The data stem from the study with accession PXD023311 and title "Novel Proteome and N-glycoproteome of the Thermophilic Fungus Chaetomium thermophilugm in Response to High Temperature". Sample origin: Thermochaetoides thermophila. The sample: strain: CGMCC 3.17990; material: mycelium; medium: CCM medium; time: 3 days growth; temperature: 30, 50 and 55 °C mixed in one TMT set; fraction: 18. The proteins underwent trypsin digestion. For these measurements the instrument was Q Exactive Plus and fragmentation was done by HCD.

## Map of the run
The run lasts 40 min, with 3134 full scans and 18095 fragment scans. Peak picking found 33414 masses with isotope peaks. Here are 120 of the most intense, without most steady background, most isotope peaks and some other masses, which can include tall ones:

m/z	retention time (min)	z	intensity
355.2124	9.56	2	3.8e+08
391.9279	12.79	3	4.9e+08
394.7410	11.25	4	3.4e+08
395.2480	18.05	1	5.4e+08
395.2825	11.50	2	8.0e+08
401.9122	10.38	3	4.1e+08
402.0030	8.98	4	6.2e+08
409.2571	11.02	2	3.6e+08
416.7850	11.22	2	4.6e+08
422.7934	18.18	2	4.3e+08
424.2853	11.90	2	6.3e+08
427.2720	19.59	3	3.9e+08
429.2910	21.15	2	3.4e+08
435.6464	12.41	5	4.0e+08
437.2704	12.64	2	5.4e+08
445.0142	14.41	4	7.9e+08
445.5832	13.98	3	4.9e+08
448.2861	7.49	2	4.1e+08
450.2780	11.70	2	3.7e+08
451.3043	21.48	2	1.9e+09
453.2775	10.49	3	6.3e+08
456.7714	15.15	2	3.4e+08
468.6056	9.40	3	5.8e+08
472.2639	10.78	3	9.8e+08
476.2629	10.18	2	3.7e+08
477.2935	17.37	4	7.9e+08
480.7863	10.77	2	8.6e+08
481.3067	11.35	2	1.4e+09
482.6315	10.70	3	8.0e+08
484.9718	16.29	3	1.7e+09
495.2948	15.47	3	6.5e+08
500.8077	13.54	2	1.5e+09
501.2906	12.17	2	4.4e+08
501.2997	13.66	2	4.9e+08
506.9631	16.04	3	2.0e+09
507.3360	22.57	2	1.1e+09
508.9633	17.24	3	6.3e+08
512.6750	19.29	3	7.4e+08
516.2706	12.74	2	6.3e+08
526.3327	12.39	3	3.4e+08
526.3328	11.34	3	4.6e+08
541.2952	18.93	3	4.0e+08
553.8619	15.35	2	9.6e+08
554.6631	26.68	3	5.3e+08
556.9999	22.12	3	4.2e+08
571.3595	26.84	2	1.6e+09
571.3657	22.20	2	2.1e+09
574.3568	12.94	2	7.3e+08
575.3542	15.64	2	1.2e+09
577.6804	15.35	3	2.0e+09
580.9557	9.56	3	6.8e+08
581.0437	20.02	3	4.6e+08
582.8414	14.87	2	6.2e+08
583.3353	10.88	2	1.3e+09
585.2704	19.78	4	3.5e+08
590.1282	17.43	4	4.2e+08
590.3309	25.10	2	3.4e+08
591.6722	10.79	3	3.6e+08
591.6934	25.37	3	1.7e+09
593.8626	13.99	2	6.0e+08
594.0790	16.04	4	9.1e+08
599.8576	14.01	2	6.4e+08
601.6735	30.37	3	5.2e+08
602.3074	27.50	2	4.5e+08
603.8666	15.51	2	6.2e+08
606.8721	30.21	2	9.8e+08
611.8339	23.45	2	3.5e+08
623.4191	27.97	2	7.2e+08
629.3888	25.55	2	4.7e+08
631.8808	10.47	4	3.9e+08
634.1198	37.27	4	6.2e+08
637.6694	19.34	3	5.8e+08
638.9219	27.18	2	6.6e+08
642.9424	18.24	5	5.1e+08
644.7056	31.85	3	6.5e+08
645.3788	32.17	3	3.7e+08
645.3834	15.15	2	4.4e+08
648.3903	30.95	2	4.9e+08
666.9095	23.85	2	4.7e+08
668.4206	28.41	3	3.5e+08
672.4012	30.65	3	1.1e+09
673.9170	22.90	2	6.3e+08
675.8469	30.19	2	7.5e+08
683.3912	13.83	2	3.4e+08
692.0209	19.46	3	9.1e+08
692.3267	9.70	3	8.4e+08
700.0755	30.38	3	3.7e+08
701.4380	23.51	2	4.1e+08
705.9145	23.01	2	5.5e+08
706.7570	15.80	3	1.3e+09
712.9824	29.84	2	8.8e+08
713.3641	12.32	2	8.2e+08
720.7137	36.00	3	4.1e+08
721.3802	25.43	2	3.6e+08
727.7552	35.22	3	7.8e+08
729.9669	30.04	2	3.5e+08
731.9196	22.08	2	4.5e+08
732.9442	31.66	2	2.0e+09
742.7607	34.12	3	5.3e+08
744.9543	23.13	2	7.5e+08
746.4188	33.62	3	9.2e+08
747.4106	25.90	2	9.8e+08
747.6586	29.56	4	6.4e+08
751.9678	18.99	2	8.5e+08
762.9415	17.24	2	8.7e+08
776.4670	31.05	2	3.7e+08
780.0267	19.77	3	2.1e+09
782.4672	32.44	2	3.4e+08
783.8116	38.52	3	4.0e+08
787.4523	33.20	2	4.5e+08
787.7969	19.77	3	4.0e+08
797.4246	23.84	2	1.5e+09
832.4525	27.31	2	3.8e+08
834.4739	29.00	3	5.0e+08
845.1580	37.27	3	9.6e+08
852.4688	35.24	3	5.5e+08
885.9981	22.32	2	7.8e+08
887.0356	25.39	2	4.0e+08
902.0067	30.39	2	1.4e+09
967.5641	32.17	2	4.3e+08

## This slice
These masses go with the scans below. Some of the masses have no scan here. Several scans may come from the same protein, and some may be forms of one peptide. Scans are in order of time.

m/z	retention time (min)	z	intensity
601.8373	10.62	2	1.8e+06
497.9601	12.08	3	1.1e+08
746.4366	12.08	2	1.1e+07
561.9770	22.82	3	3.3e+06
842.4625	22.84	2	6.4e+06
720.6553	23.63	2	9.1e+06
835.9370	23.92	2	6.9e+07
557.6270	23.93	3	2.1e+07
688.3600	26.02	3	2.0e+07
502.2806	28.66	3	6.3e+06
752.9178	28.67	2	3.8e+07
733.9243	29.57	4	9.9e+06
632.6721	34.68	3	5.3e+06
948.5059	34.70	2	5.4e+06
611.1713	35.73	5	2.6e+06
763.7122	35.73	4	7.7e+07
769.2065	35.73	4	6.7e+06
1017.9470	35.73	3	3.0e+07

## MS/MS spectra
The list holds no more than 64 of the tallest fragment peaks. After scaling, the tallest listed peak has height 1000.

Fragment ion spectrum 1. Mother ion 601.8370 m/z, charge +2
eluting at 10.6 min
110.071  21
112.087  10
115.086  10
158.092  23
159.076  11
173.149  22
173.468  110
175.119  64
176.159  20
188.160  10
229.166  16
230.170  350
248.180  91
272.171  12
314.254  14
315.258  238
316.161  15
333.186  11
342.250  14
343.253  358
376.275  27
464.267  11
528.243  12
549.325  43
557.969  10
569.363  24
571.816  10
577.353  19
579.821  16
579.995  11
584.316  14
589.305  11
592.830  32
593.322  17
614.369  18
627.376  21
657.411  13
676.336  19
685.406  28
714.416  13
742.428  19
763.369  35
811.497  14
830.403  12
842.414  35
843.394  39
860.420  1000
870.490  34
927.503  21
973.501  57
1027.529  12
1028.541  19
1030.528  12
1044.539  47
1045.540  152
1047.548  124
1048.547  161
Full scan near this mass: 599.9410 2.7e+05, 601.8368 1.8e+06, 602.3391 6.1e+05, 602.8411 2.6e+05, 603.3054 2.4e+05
Peptide call: [+229.1629]-IPSSAGQGTR (prob. 99%)
Source protein: DnaJ homologue subfamily C member 28 conserved domain-containing protein (CTHT_0001110, G0RYZ4, Chaetomium thermophilum)
What each peak is: 112.087 [imm. R-NH3], 158.092 [y(1)-NH3+], 159.076 [SA internal], 175.119 [y(1)+], 230.170 [tag ion], 315.258 [a(1)+], 316.161 [y(3)-NH3+], 333.186 [y(3)+], 343.253 [b(1)+], 528.243 [PSSAGQ internal], 589.305 [y(6)+], 592.830 [precursor-H2O++], 593.322 [precursor-NH3++], 614.369 [b(4)+], 657.411 [a(5)+], 676.336 [y(7)+], 685.406 [b(5)+], 742.428 [b(6)+], 763.369 [y(8)+], 842.414 [y(9)-H2O+], 843.394 [y(9)-NH3+], 860.420 [y(9)+], 870.490 [b(7)+], 927.503 [b(8)+]

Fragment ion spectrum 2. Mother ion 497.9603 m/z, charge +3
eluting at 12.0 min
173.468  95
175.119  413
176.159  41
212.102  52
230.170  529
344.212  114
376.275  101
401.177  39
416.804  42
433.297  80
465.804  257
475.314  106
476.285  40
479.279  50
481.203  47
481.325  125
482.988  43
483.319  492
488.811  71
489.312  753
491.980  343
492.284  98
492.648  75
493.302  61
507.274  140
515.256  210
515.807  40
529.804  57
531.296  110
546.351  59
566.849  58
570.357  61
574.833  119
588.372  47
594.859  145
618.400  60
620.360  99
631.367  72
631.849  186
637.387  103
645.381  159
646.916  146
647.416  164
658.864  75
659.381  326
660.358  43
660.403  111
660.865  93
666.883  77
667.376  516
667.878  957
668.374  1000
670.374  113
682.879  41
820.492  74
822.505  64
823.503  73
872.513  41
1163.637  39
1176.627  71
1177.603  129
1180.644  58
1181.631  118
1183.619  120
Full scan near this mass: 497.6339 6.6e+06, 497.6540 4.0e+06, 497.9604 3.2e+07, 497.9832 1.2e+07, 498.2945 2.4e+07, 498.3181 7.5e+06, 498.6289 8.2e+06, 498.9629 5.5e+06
Peptide call: [+229.1629]-NYLK[+229.1629]PNER (prob. 99%)
Source protein: proteasome endopeptidase complex (CTHT_0054640, G0SBS7, Chaetomium thermophilum)
What each peak is: 175.119 [y(1)+], 230.170 [tag ion], 344.212 [b(1)+], 401.177 [y(3)-NH3+], 479.279 [a(2)+], 489.312 [b(4)++], 492.284 [precursor-NH3+++], 493.302 [y(6)++], 507.274 [b(2)+], 515.256 [y(4)+], 574.833 [y(7)++], 594.859 [b(6)++], 620.360 [b(3)+], 659.381 [b(7)++], 872.513 [y(5)+]

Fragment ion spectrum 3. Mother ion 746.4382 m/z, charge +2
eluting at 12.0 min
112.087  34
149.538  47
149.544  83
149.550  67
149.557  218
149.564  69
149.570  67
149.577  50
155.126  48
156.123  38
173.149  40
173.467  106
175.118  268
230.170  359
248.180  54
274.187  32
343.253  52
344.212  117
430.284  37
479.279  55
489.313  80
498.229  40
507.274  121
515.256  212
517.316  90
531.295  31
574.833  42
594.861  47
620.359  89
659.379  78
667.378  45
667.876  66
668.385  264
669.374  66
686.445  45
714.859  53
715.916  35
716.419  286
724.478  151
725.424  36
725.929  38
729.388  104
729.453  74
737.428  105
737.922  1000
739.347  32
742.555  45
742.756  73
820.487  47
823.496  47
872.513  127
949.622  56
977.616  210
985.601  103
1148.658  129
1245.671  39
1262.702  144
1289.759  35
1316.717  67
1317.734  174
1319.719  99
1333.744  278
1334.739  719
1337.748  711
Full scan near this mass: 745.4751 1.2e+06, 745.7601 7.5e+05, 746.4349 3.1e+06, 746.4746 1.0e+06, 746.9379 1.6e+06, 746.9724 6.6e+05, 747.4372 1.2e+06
The same neutral mass as scan 2, at another charge and at about the same time. Recurring here: scan 2's b(3)+, b(4)++, b(6)++, b(7)++, y(1)+, y(4)+, y(5)+ and y(7)++.
Peptide call: [+229.1629]-NYLK[+229.1629]PNER (prob. 99%)
Source protein: proteasome endopeptidase complex (CTHT_0054640, G0SBS7, Chaetomium thermophilum)
What each peak is: 112.087 [imm. R-NH3], 175.118 [y(1)+], 230.170 [tag ion], 344.212 [b(1)+], 479.279 [a(2)+], 489.313 [b(4)++], 498.229 [y(4)-NH3+], 507.274 [b(2)+], 515.256 [y(4)+], 574.833 [y(7)++], 594.861 [b(6)++], 620.359 [b(3)+], 659.379 [b(7)++], 737.428 [precursor-H2O++], 737.922 [precursor-NH3++], 872.513 [y(5)+], 949.622 [a(4)+], 977.616 [b(4)+], 985.601 [y(6)+], 1148.658 [y(7)+]

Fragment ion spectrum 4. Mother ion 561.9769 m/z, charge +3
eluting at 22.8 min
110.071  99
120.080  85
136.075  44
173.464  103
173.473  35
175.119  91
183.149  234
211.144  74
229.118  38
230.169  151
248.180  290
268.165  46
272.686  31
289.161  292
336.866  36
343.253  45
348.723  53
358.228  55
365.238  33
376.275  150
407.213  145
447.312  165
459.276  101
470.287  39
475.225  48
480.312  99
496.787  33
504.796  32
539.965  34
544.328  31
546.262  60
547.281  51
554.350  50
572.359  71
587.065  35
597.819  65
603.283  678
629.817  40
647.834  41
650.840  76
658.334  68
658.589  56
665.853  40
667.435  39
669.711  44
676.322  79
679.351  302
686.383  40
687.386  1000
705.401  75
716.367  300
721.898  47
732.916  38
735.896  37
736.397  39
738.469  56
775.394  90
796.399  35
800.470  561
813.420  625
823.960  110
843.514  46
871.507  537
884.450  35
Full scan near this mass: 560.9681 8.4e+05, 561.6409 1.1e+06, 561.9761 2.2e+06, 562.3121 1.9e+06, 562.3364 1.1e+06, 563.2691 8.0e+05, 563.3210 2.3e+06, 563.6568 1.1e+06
Peptide call: [+229.1629]-QTIDLAPLGAADNR (prob. 99%)
Source protein: Receptor-like protein (CTHT_0067930, G0SGX7, Chaetomium thermophilum)
What each peak is: 175.119 [y(1)+], 183.149 [PL-CO internal], 211.144 [PL internal], 229.118 [ID internal], 230.169 [tag ion], 268.165 [PLG internal], 289.161 [y(2)+], 358.228 [b(1)+], 407.213 [y(8)++], 459.276 [b(2)+], 475.225 [y(4)+], 546.262 [y(5)+], 554.350 [b(3)-H2O+], 572.359 [b(3)+], 603.283 [y(6)+], 687.386 [b(4)+], 716.367 [y(7)+], 796.399 [y(8)-NH3+], 800.470 [b(5)+], 813.420 [y(8)+], 843.514 [a(6)+], 871.507 [b(6)+], 884.450 [y(9)+]

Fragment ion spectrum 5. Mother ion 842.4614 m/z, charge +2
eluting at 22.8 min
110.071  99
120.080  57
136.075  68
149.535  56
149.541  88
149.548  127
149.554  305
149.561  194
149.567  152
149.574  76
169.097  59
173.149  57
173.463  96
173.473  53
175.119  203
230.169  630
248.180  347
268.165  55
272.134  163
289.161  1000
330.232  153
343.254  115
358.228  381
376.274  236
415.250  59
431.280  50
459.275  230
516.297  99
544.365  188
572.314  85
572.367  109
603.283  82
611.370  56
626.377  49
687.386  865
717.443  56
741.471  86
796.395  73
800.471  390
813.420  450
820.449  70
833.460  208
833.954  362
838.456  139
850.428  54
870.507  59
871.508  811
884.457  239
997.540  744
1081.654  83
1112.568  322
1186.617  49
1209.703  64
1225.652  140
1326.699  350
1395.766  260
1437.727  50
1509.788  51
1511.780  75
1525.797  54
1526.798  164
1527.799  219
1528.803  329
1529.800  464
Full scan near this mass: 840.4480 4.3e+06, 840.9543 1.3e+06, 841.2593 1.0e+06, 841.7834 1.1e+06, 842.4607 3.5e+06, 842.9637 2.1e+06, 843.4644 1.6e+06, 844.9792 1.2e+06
The same neutral mass as scan 4, in a different charge state and at about the same time. Shared peaks include scan 4's b(4)+, b(5)+, b(6)+, y(1)+, y(2)+, y(6)+, y(8)+ and y(9)+.
Peptide call: [+229.1629]-QTIDLAPLGAADNR (prob. 99%)
Source protein: Receptor-like protein (CTHT_0067930, G0SGX7, Chaetomium thermophilum)
What each peak is: 169.097 [AP internal], 175.119 [y(1)+], 230.169 [tag ion], 268.165 [PLG internal], 272.134 [y(2)-NH3+], 289.161 [y(2)+], 330.232 [a(1)+], 358.228 [b(1)+], 431.280 [a(2)+], 459.275 [b(2)+], 544.365 [a(3)+], 603.283 [y(6)+], 687.386 [b(4)+], 796.395 [y(8)-NH3+], 800.471 [b(5)+], 813.420 [y(8)+], 833.460 [precursor-H2O++], 833.954 [precursor-NH3++], 871.508 [b(6)+], 884.457 [y(9)+], 997.540 [y(10)+], 1112.568 [y(11)+], 1209.703 [b(10)+], 1225.652 [y(12)+], 1326.699 [y(13)+], 1395.766 [b(12)+]

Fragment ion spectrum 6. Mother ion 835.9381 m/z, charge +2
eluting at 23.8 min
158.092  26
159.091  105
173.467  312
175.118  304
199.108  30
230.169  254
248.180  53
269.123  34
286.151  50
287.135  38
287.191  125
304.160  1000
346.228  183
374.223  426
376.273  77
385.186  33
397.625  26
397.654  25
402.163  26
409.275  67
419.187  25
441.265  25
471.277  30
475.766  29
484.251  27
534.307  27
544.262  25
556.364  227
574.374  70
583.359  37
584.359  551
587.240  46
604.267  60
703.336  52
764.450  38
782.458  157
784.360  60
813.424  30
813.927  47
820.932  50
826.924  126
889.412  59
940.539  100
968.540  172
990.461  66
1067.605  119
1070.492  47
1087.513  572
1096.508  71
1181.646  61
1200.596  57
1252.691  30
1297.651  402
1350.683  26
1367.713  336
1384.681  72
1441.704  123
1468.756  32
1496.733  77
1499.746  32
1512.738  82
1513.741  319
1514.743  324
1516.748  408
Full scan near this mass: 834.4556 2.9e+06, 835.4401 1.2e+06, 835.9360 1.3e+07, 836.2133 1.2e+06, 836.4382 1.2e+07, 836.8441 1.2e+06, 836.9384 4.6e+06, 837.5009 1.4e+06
Peptide call: [+229.1629]-GSPLPTWVNADER (prob. 99%)
Source protein: Kynureninase (BNA5, G0S6V5, Chaetomium thermophilum)
What each peak is: 158.092 [y(1)-NH3+], 159.091 [imm. W], 175.118 [y(1)+], 199.108 [PT internal], 230.169 [tag ion], 286.151 [y(2)-H2O+], 287.135 [y(2)-NH3+], 287.191 [b(1)+], 304.160 [y(2)+], 346.228 [a(2)+], 374.223 [b(2)+], 385.186 [PTW internal], 402.163 [y(3)-NH3+], 419.187 [y(3)+], 471.277 [b(3)+], 484.251 [PTWV internal], 544.262 [y(9)++], 556.364 [a(4)+], 584.359 [b(4)+], 587.240 [y(5)-NH3+], 604.267 [y(5)+], 703.336 [y(6)+], 764.450 [b(6)-H2O+], 782.458 [b(6)+], 826.924 [precursor-H2O++], 889.412 [y(7)+], 940.539 [a(7)+], 968.540 [b(7)+], 990.461 [y(8)+], 1067.605 [b(8)+], 1070.492 [y(9)-NH3+], 1087.513 [y(9)+], 1181.646 [b(9)+], 1200.596 [y(10)+], 1252.691 [b(10)+], 1297.651 [y(11)+], 1350.683 [b(11)-NH3+], 1367.713 [b(11)+], 1384.681 [y(12)+]

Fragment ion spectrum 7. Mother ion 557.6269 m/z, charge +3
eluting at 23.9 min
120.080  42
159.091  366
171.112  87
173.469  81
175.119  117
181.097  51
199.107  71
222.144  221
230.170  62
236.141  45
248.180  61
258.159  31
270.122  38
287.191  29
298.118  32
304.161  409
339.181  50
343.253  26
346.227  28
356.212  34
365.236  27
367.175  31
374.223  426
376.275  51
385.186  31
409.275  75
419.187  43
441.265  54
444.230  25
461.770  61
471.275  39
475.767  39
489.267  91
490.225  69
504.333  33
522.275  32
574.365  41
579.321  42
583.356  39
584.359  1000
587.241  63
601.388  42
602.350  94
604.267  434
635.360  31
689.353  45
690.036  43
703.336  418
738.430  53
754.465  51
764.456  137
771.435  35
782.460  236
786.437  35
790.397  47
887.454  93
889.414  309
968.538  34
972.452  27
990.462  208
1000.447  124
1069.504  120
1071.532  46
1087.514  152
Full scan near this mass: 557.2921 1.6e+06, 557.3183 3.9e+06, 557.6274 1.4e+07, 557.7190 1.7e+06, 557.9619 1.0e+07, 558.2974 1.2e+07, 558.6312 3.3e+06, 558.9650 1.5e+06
The same neutral mass as scan 6, at another charge and at about the same time. The peaks in common include scan 6's y(1)+, y(2)+, y(3)+, y(5)+, y(6)+, y(7)+, y(8)+ and y(9)+.
Peptide call: [+229.1629]-GSPLPTWVNADER (prob. 99%)
Source protein: Kynureninase (BNA5, G0S6V5, Chaetomium thermophilum)
What each peak is: 159.091 [imm. W], 171.112 [PT-CO internal], 175.119 [y(1)+], 181.097 [PT-H2O internal], 199.107 [PT internal], 230.170 [tag ion], 287.191 [b(1)+], 304.161 [y(2)+], 346.227 [a(2)+], 356.212 [b(2)-H2O+], 367.175 [PTW-H2O internal], 374.223 [b(2)+], 385.186 [PTW internal], 419.187 [y(3)+], 471.275 [b(3)+], 490.225 [y(4)+], 584.359 [b(4)+], 587.241 [y(5)-NH3+], 604.267 [y(5)+], 703.336 [y(6)+], 754.465 [a(6)+], 764.456 [b(6)-H2O+], 782.460 [b(6)+], 889.414 [y(7)+], 968.538 [b(7)+], 972.452 [y(8)-H2O+], 990.462 [y(8)+], 1069.504 [y(9)-H2O+], 1087.514 [y(9)+]

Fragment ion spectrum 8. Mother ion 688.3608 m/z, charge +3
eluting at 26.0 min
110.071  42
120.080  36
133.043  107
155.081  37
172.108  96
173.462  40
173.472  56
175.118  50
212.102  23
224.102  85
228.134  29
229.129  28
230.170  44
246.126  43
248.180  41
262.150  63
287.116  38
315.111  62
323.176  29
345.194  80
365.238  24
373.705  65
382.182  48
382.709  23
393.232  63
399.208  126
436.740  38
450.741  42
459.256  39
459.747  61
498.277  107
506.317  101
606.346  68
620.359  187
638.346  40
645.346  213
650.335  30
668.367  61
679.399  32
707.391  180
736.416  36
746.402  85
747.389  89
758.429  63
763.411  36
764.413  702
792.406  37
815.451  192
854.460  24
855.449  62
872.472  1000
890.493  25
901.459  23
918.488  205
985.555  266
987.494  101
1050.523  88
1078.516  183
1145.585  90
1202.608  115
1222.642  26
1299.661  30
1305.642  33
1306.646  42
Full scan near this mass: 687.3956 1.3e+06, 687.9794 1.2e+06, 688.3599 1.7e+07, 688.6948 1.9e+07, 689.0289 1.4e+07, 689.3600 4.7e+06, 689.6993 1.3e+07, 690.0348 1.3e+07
Peptide call: [+229.1629]-YLNSGPGC[+57.0215]IGGLFVHSR (prob. 99%)
Source protein: Kynureninase (BNA5, G0S6V5, Chaetomium thermophilum)
What each peak is: 110.071 [imm. H], 120.080 [imm. F], 133.043 [imm. C(cam)], 155.081 [GP internal], 175.118 [y(1)+], 212.102 [GPG internal], 228.134 [LN internal], 230.170 [tag ion], 262.150 [y(2)+], 315.111 [PGC[+57.0215] internal], 323.176 [y(5)++], 365.238 [a(1)+], 382.182 [y(3)-NH3+], 393.232 [b(1)+], 399.208 [y(3)+], 436.740 [y(8)++], 498.277 [y(4)+], 506.317 [b(2)+], 620.359 [b(3)+], 645.346 [y(5)+], 650.335 [y(12)++], 679.399 [a(4)+], 707.391 [b(4)+], 736.416 [a(5)+], 746.402 [b(5)-H2O+], 747.389 [b(5)-NH3+], 758.429 [y(6)+], 764.413 [b(5)+], 815.451 [y(7)+], 854.460 [y(8)-H2O+], 855.449 [y(8)-NH3+], 872.472 [y(8)+], 890.493 [a(7)+], 901.459 [b(15)++], 918.488 [b(7)+], 985.555 [y(9)+], 1050.523 [a(8)+], 1078.516 [b(8)+], 1145.585 [y(10)+], 1202.608 [y(11)+], 1299.661 [y(12)+], 1305.642 [b(11)+], 1306.646 [b(11)+ M+1]

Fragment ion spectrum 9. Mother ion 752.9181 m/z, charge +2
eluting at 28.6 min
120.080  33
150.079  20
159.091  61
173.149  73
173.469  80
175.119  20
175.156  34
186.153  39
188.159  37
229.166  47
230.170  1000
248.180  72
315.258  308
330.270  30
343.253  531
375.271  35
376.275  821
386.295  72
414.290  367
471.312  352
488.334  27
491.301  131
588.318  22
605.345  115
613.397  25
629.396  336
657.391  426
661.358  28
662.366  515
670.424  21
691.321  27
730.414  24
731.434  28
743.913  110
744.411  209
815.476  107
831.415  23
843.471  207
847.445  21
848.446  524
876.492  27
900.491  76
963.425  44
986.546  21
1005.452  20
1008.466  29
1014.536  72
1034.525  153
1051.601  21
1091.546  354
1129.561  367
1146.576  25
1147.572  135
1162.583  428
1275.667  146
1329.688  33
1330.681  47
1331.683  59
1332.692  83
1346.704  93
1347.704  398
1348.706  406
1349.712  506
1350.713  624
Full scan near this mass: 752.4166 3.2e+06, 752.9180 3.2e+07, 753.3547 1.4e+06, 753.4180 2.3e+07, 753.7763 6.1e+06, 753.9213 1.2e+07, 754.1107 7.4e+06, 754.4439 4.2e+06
Peptide call: [+229.1629]-LAGWWGNDK[+229.1629] (prob. 99%)
Source protein: Kynureninase (BNA5, G0S6V5, Chaetomium thermophilum)
What each peak is: 159.091 [imm. W], 230.170 [tag ion], 315.258 [a(1)+], 343.253 [b(1)+], 376.275 [y(1)+], 386.295 [a(2)+], 414.290 [b(2)+], 471.312 [b(3)+], 491.301 [y(2)+], 588.318 [y(3)-NH3+], 605.345 [y(3)+], 629.396 [a(4)+], 657.391 [b(4)+], 662.366 [y(4)+], 743.913 [precursor-H2O++], 744.411 [precursor-NH3++], 815.476 [a(5)+], 831.415 [y(5)-NH3+], 843.471 [b(5)+], 848.446 [y(5)+], 900.491 [b(6)+], 986.546 [a(7)+], 1014.536 [b(7)+], 1034.525 [y(6)+], 1091.546 [y(7)+], 1129.561 [b(8)+], 1162.583 [y(8)+]

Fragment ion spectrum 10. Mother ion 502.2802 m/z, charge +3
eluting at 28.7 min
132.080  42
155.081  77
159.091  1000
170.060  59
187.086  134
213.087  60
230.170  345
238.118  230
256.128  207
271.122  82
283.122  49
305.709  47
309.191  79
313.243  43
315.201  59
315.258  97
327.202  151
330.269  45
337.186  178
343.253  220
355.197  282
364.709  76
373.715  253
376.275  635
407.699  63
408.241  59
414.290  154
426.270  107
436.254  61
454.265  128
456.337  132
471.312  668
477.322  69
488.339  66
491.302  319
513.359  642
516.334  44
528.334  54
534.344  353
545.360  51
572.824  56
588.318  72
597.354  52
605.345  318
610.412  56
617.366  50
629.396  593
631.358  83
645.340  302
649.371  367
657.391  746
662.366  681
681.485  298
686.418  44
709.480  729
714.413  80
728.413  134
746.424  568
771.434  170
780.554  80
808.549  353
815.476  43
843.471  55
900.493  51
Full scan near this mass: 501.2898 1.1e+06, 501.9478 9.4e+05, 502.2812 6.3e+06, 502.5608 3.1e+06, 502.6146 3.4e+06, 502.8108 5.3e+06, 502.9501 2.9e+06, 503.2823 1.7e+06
Same neutral mass as scan 9, at another charge and at about the same time. Recurring here: that scan's b(3)+, b(4)+, b(5)+, b(6)+, y(1)+, y(2)+, y(3)+ and y(4)+.
Peptide call: [+229.1629]-LAGWWGNDK[+229.1629] (prob. 99%)
Source protein: Kynureninase (BNA5, G0S6V5, Chaetomium thermophilum)
What each peak is: 159.091 [imm. W], 230.170 [tag ion], 315.258 [a(1)+], 343.253 [b(1)+], 376.275 [y(1)+], 414.290 [b(2)+], 471.312 [b(3)+], 491.302 [y(2)+], 588.318 [y(3)-NH3+], 605.345 [y(3)+], 629.396 [a(4)+], 645.340 [y(4)-NH3+], 657.391 [b(4)+], 662.366 [y(4)+], 815.476 [a(5)+], 843.471 [b(5)+], 900.493 [b(6)+]

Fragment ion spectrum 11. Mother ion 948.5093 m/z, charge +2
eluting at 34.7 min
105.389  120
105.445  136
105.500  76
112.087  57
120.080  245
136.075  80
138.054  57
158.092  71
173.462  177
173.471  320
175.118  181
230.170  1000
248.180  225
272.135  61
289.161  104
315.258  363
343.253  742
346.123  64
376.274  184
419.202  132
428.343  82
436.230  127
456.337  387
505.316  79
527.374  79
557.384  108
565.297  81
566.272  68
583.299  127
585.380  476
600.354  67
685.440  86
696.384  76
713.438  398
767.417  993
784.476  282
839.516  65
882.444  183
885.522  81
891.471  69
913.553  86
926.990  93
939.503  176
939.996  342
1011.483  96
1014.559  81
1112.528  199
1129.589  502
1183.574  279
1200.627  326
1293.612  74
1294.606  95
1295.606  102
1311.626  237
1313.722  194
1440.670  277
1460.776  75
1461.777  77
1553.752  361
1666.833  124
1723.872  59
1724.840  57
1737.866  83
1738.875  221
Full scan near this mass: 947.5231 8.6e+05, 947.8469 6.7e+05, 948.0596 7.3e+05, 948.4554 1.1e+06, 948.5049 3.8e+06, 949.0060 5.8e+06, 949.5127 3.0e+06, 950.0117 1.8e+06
Peptide call: [+229.1629]-LLEQATEDALFFGGR (prob. 99%)
Source protein: DnaJ homologue subfamily C member 28 conserved domain-containing protein (CTHT_0001110, G0RYZ4, Chaetomium thermophilum)
What each peak is: 112.087 [imm. R-NH3], 120.080 [imm. F], 158.092 [y(1)-NH3+], 175.118 [y(1)+], 230.170 [tag ion], 272.135 [y(3)-NH3+], 289.161 [y(3)+], 315.258 [a(1)+], 343.253 [b(1)+], 346.123 [TED internal], 419.202 [y(4)-NH3+], 428.343 [a(2)+], 436.230 [y(4)+], 456.337 [b(2)+], 557.384 [a(3)+], 566.272 [y(5)-NH3+], 583.299 [y(5)+], 585.380 [b(3)+], 685.440 [a(4)+], 696.384 [y(6)+], 713.438 [b(4)+], 767.417 [y(7)+], 784.476 [b(5)+], 882.444 [y(8)+], 885.522 [b(6)+], 939.503 [precursor-H2O++], 939.996 [precursor-NH3++], 1011.483 [y(9)+], 1014.559 [b(7)+], 1112.528 [y(10)+], 1129.589 [b(8)+], 1183.574 [y(11)+], 1200.627 [b(9)+], 1293.612 [y(12)-H2O+], 1294.606 [y(12)-NH3+], 1295.606 [y(12)-NH3+ M+1], 1311.626 [y(12)+], 1313.722 [b(10)+], 1440.670 [y(13)+], 1460.776 [b(11)+], 1461.777 [b(11)+ M+1], 1553.752 [y(14)+]

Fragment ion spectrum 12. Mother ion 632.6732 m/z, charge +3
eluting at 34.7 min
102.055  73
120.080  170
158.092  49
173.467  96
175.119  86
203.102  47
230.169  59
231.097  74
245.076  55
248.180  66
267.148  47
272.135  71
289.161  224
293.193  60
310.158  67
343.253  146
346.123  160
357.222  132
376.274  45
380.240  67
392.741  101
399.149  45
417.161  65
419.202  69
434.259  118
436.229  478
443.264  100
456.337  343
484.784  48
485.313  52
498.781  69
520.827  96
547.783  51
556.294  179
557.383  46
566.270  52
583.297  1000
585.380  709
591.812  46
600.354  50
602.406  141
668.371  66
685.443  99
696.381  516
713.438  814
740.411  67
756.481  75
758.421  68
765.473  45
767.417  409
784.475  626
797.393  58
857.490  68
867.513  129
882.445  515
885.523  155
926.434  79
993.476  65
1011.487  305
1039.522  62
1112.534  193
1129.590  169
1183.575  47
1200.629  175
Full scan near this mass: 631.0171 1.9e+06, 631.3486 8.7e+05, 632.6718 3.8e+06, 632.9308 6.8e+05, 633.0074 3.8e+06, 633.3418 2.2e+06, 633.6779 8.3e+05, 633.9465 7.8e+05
Same neutral mass as scan 11, at another charge and at about the same time. The peaks in common include scan 11's y(4)+, y(5)+, y(6)+, y(7)+, y(8)+, y(9)+, y(10)+ and y(11)+.
Peptide call: [+229.1629]-LLEQATEDALFFGGR (prob. 99%)
Source protein: DnaJ homologue subfamily C member 28 conserved domain-containing protein (CTHT_0001110, G0RYZ4, Chaetomium thermophilum)
What each peak is: 102.055 [imm. E], 120.080 [imm. F], 158.092 [y(1)-NH3+], 175.119 [y(1)+], 203.102 [TE-CO internal], 230.169 [tag ion], 231.097 [TE internal], 245.076 [ED internal], 272.135 [y(3)-NH3+], 289.161 [y(3)+], 343.253 [b(1)+], 346.123 [TED internal], 417.161 [ATED internal], 419.202 [y(4)-NH3+], 436.229 [y(4)+], 456.337 [b(2)+], 557.383 [a(3)+], 566.270 [y(5)-NH3+], 583.297 [y(5)+], 585.380 [b(3)+], 685.443 [a(4)+], 696.381 [y(6)+], 713.438 [b(4)+], 756.481 [a(5)+], 767.417 [y(7)+], 784.475 [b(5)+], 867.513 [b(6)-H2O+], 882.445 [y(8)+], 885.523 [b(6)+], 993.476 [y(9)-H2O+], 1011.487 [y(9)+], 1112.534 [y(10)+], 1129.590 [b(8)+], 1183.575 [y(11)+], 1200.629 [b(9)+]

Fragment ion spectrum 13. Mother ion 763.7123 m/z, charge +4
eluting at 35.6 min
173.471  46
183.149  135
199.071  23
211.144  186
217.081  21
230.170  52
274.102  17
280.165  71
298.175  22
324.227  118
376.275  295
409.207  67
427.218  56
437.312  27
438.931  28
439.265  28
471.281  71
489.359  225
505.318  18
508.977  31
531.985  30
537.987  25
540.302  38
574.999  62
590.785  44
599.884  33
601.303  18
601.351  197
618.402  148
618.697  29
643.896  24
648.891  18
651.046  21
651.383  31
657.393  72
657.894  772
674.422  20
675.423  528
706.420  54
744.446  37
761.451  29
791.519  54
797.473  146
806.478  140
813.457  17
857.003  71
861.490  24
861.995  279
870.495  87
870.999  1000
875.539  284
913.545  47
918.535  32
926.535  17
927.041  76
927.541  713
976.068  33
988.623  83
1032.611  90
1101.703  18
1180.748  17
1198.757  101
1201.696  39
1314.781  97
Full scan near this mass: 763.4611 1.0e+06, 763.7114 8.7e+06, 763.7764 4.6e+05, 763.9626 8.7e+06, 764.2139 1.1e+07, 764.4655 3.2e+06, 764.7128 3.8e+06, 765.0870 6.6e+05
Peptide call: [+229.1629]-GK[+229.1629]FPPSELPLSELPLLLSGELK[+229.1629] (prob. 99%)
Source protein: DUF2433 domain-containing protein (CTHT_0043510, G0S8V0, Chaetomium thermophilum)
What each peak is: 183.149 [LP-CO internal], 199.071 [SE-H2O internal], 211.144 [LP internal], 217.081 [SE internal], 230.170 [tag ion], 274.102 [SGE internal], 280.165 [PLS-H2O internal], 298.175 [PLS internal], 324.227 [LPL internal], 376.275 [y(1)+], 427.218 [PSEL internal], 437.312 [LPLL internal], 489.359 [y(2)+], 540.302 [PLSEL internal], 599.884 [y(9)++], 601.351 [b(7)++], 618.402 [y(3)+], 648.891 [b(8)-H2O++], 657.894 [b(8)++], 675.423 [y(4)+], 706.420 [b(9)++], 744.446 [y(5)-H2O+], 791.519 [b(3)+], 797.473 [b(11)-H2O++], 806.478 [b(11)++], 861.995 [b(12)-H2O++], 870.999 [b(12)++], 875.539 [y(6)+], 918.535 [b(13)-H2O++], 927.541 [b(13)++], 976.068 [b(14)++], 988.623 [y(7)+], 1032.611 [b(15)++], 1101.703 [y(8)+], 1180.748 [y(9)-H2O+], 1198.757 [y(9)+], 1201.696 [b(7)+], 1314.781 [b(8)+]

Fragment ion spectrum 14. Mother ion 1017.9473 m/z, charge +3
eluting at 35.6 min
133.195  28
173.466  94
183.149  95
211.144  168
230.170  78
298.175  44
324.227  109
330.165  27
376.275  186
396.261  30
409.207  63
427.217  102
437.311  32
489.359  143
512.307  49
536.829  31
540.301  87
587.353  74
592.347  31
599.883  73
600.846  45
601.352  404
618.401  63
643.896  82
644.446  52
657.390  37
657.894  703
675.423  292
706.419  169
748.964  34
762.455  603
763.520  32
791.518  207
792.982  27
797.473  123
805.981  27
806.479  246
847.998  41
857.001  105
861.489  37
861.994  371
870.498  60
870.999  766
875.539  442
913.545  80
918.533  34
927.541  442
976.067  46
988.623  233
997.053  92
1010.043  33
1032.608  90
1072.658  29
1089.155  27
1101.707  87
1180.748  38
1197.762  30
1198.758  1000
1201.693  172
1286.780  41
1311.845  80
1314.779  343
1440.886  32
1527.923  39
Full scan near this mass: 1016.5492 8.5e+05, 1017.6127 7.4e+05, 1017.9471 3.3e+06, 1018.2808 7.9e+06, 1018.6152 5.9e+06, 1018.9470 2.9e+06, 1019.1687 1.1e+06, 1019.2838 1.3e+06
The same neutral mass as scan 13, at another charge and at about the same time. Shared peaks include that scan's y(2)+, y(3)+, y(4)+, y(6)+, y(7)+, y(8)+, y(9)+ and y(9)++.
Peptide call: [+229.1629]-GK[+229.1629]FPPSELPLSELPLLLSGELK[+229.1629] (prob. 99%)
Source protein: DUF2433 domain-containing protein (CTHT_0043510, G0S8V0, Chaetomium thermophilum)
What each peak is: 183.149 [LP-CO internal], 211.144 [LP internal], 230.170 [tag ion], 298.175 [PLS internal], 324.227 [LPL internal], 330.165 [SEL internal], 376.275 [y(1)+], 396.261 [b(3)++], 427.217 [PSEL internal], 437.311 [LPLL internal], 489.359 [y(2)+], 536.829 [b(6)++], 540.301 [PLSEL internal], 592.347 [b(7)-H2O++], 599.883 [y(9)++], 601.352 [b(7)++], 618.401 [y(3)+], 644.446 [b(2)+], 657.894 [b(8)++], 675.423 [y(4)+], 706.419 [b(9)++], 762.455 [y(5)+], 763.520 [a(3)+], 791.518 [b(3)+], 797.473 [b(11)-H2O++], 806.479 [b(11)++], 861.994 [b(12)-H2O++], 870.999 [b(12)++], 875.539 [y(6)+], 918.533 [b(13)-H2O++], 927.541 [b(13)++], 976.067 [b(14)++], 988.623 [y(7)+], 1032.608 [b(15)++], 1072.658 [b(6)+], 1089.155 [b(16)++], 1101.707 [y(8)+], 1180.748 [y(9)-H2O+], 1198.758 [y(9)+], 1201.693 [b(7)+], 1286.780 [a(8)+], 1311.845 [y(10)+], 1314.779 [b(8)+], 1440.886 [y(11)+], 1527.923 [y(12)+]

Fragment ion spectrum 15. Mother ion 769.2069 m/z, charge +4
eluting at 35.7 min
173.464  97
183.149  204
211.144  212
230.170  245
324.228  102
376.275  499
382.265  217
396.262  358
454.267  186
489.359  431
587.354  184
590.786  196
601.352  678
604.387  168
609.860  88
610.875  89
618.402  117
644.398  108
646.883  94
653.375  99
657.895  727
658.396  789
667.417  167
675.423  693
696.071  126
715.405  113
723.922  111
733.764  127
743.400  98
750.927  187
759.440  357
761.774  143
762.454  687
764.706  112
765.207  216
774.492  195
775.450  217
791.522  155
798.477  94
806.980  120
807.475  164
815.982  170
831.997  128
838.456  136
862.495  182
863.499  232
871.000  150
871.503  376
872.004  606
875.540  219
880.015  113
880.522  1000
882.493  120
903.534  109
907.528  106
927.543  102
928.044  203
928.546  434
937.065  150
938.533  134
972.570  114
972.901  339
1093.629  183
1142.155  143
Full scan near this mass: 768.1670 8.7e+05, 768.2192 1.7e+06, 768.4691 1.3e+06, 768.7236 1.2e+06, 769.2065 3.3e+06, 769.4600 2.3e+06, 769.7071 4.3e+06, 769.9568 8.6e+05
Peptide call: none found

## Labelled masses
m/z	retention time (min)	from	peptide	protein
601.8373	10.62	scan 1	[+229.1629]-IPSSAGQGTR	DnaJ homologue subfamily C member 28 conserved domain-containing protein (G0RYZ4)
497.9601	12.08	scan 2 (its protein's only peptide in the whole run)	[+229.1629]-NYLK[+229.1629]PNER	proteasome endopeptidase complex (G0SBS7) (rests on one peptide)
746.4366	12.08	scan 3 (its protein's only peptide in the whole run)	[+229.1629]-NYLK[+229.1629]PNER	proteasome endopeptidase complex (G0SBS7) (rests on one peptide)
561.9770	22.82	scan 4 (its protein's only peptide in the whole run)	[+229.1629]-QTIDLAPLGAADNR	Receptor-like protein (G0SGX7) (rests on one peptide)
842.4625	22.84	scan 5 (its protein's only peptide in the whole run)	[+229.1629]-QTIDLAPLGAADNR	Receptor-like protein (G0SGX7) (rests on one peptide)
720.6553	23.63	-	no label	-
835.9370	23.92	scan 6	[+229.1629]-GSPLPTWVNADER	BNA5
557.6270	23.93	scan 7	[+229.1629]-GSPLPTWVNADER	BNA5
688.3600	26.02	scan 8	[+229.1629]-YLNSGPGC[+57.0215]IGGLFVHSR	BNA5
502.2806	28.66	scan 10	[+229.1629]-LAGWWGNDK[+229.1629]	BNA5
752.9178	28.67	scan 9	[+229.1629]-LAGWWGNDK[+229.1629]	BNA5
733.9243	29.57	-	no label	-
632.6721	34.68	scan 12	[+229.1629]-LLEQATEDALFFGGR	DnaJ homologue subfamily C member 28 conserved domain-containing protein (G0RYZ4)
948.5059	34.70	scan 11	[+229.1629]-LLEQATEDALFFGGR	DnaJ homologue subfamily C member 28 conserved domain-containing protein (G0RYZ4)
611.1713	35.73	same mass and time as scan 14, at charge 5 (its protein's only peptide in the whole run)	[+229.1629]-GK[+229.1629]FPPSELPLSELPLLLSGELK[+229.1629]	DUF2433 domain-containing protein (G0S8V0) (rests on one peptide)
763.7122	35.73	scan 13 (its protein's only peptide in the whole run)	[+229.1629]-GK[+229.1629]FPPSELPLSELPLLLSGELK[+229.1629]	DUF2433 domain-containing protein (G0S8V0) (rests on one peptide)
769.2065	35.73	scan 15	no label	-
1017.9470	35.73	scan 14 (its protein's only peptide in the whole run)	[+229.1629]-GK[+229.1629]FPPSELPLSELPLLLSGELK[+229.1629]	DUF2433 domain-containing protein (G0S8V0) (rests on one peptide)

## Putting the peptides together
- Scans 1, 11 and 12: 2 peptides of DnaJ homologue subfamily C member 28 conserved domain-containing protein (CTHT_0001110, G0RYZ4, Chaetomium thermophilum). These scans cover residues 88-102 and 148-157 of its 550 residues.
- Scans 6, 7, 8, 9 and 10: 3 peptides of Kynureninase (BNA5, G0S6V5, Chaetomium thermophilum). These scans cover residues 105-117, 281-297 and 318-326 of its 476 residues.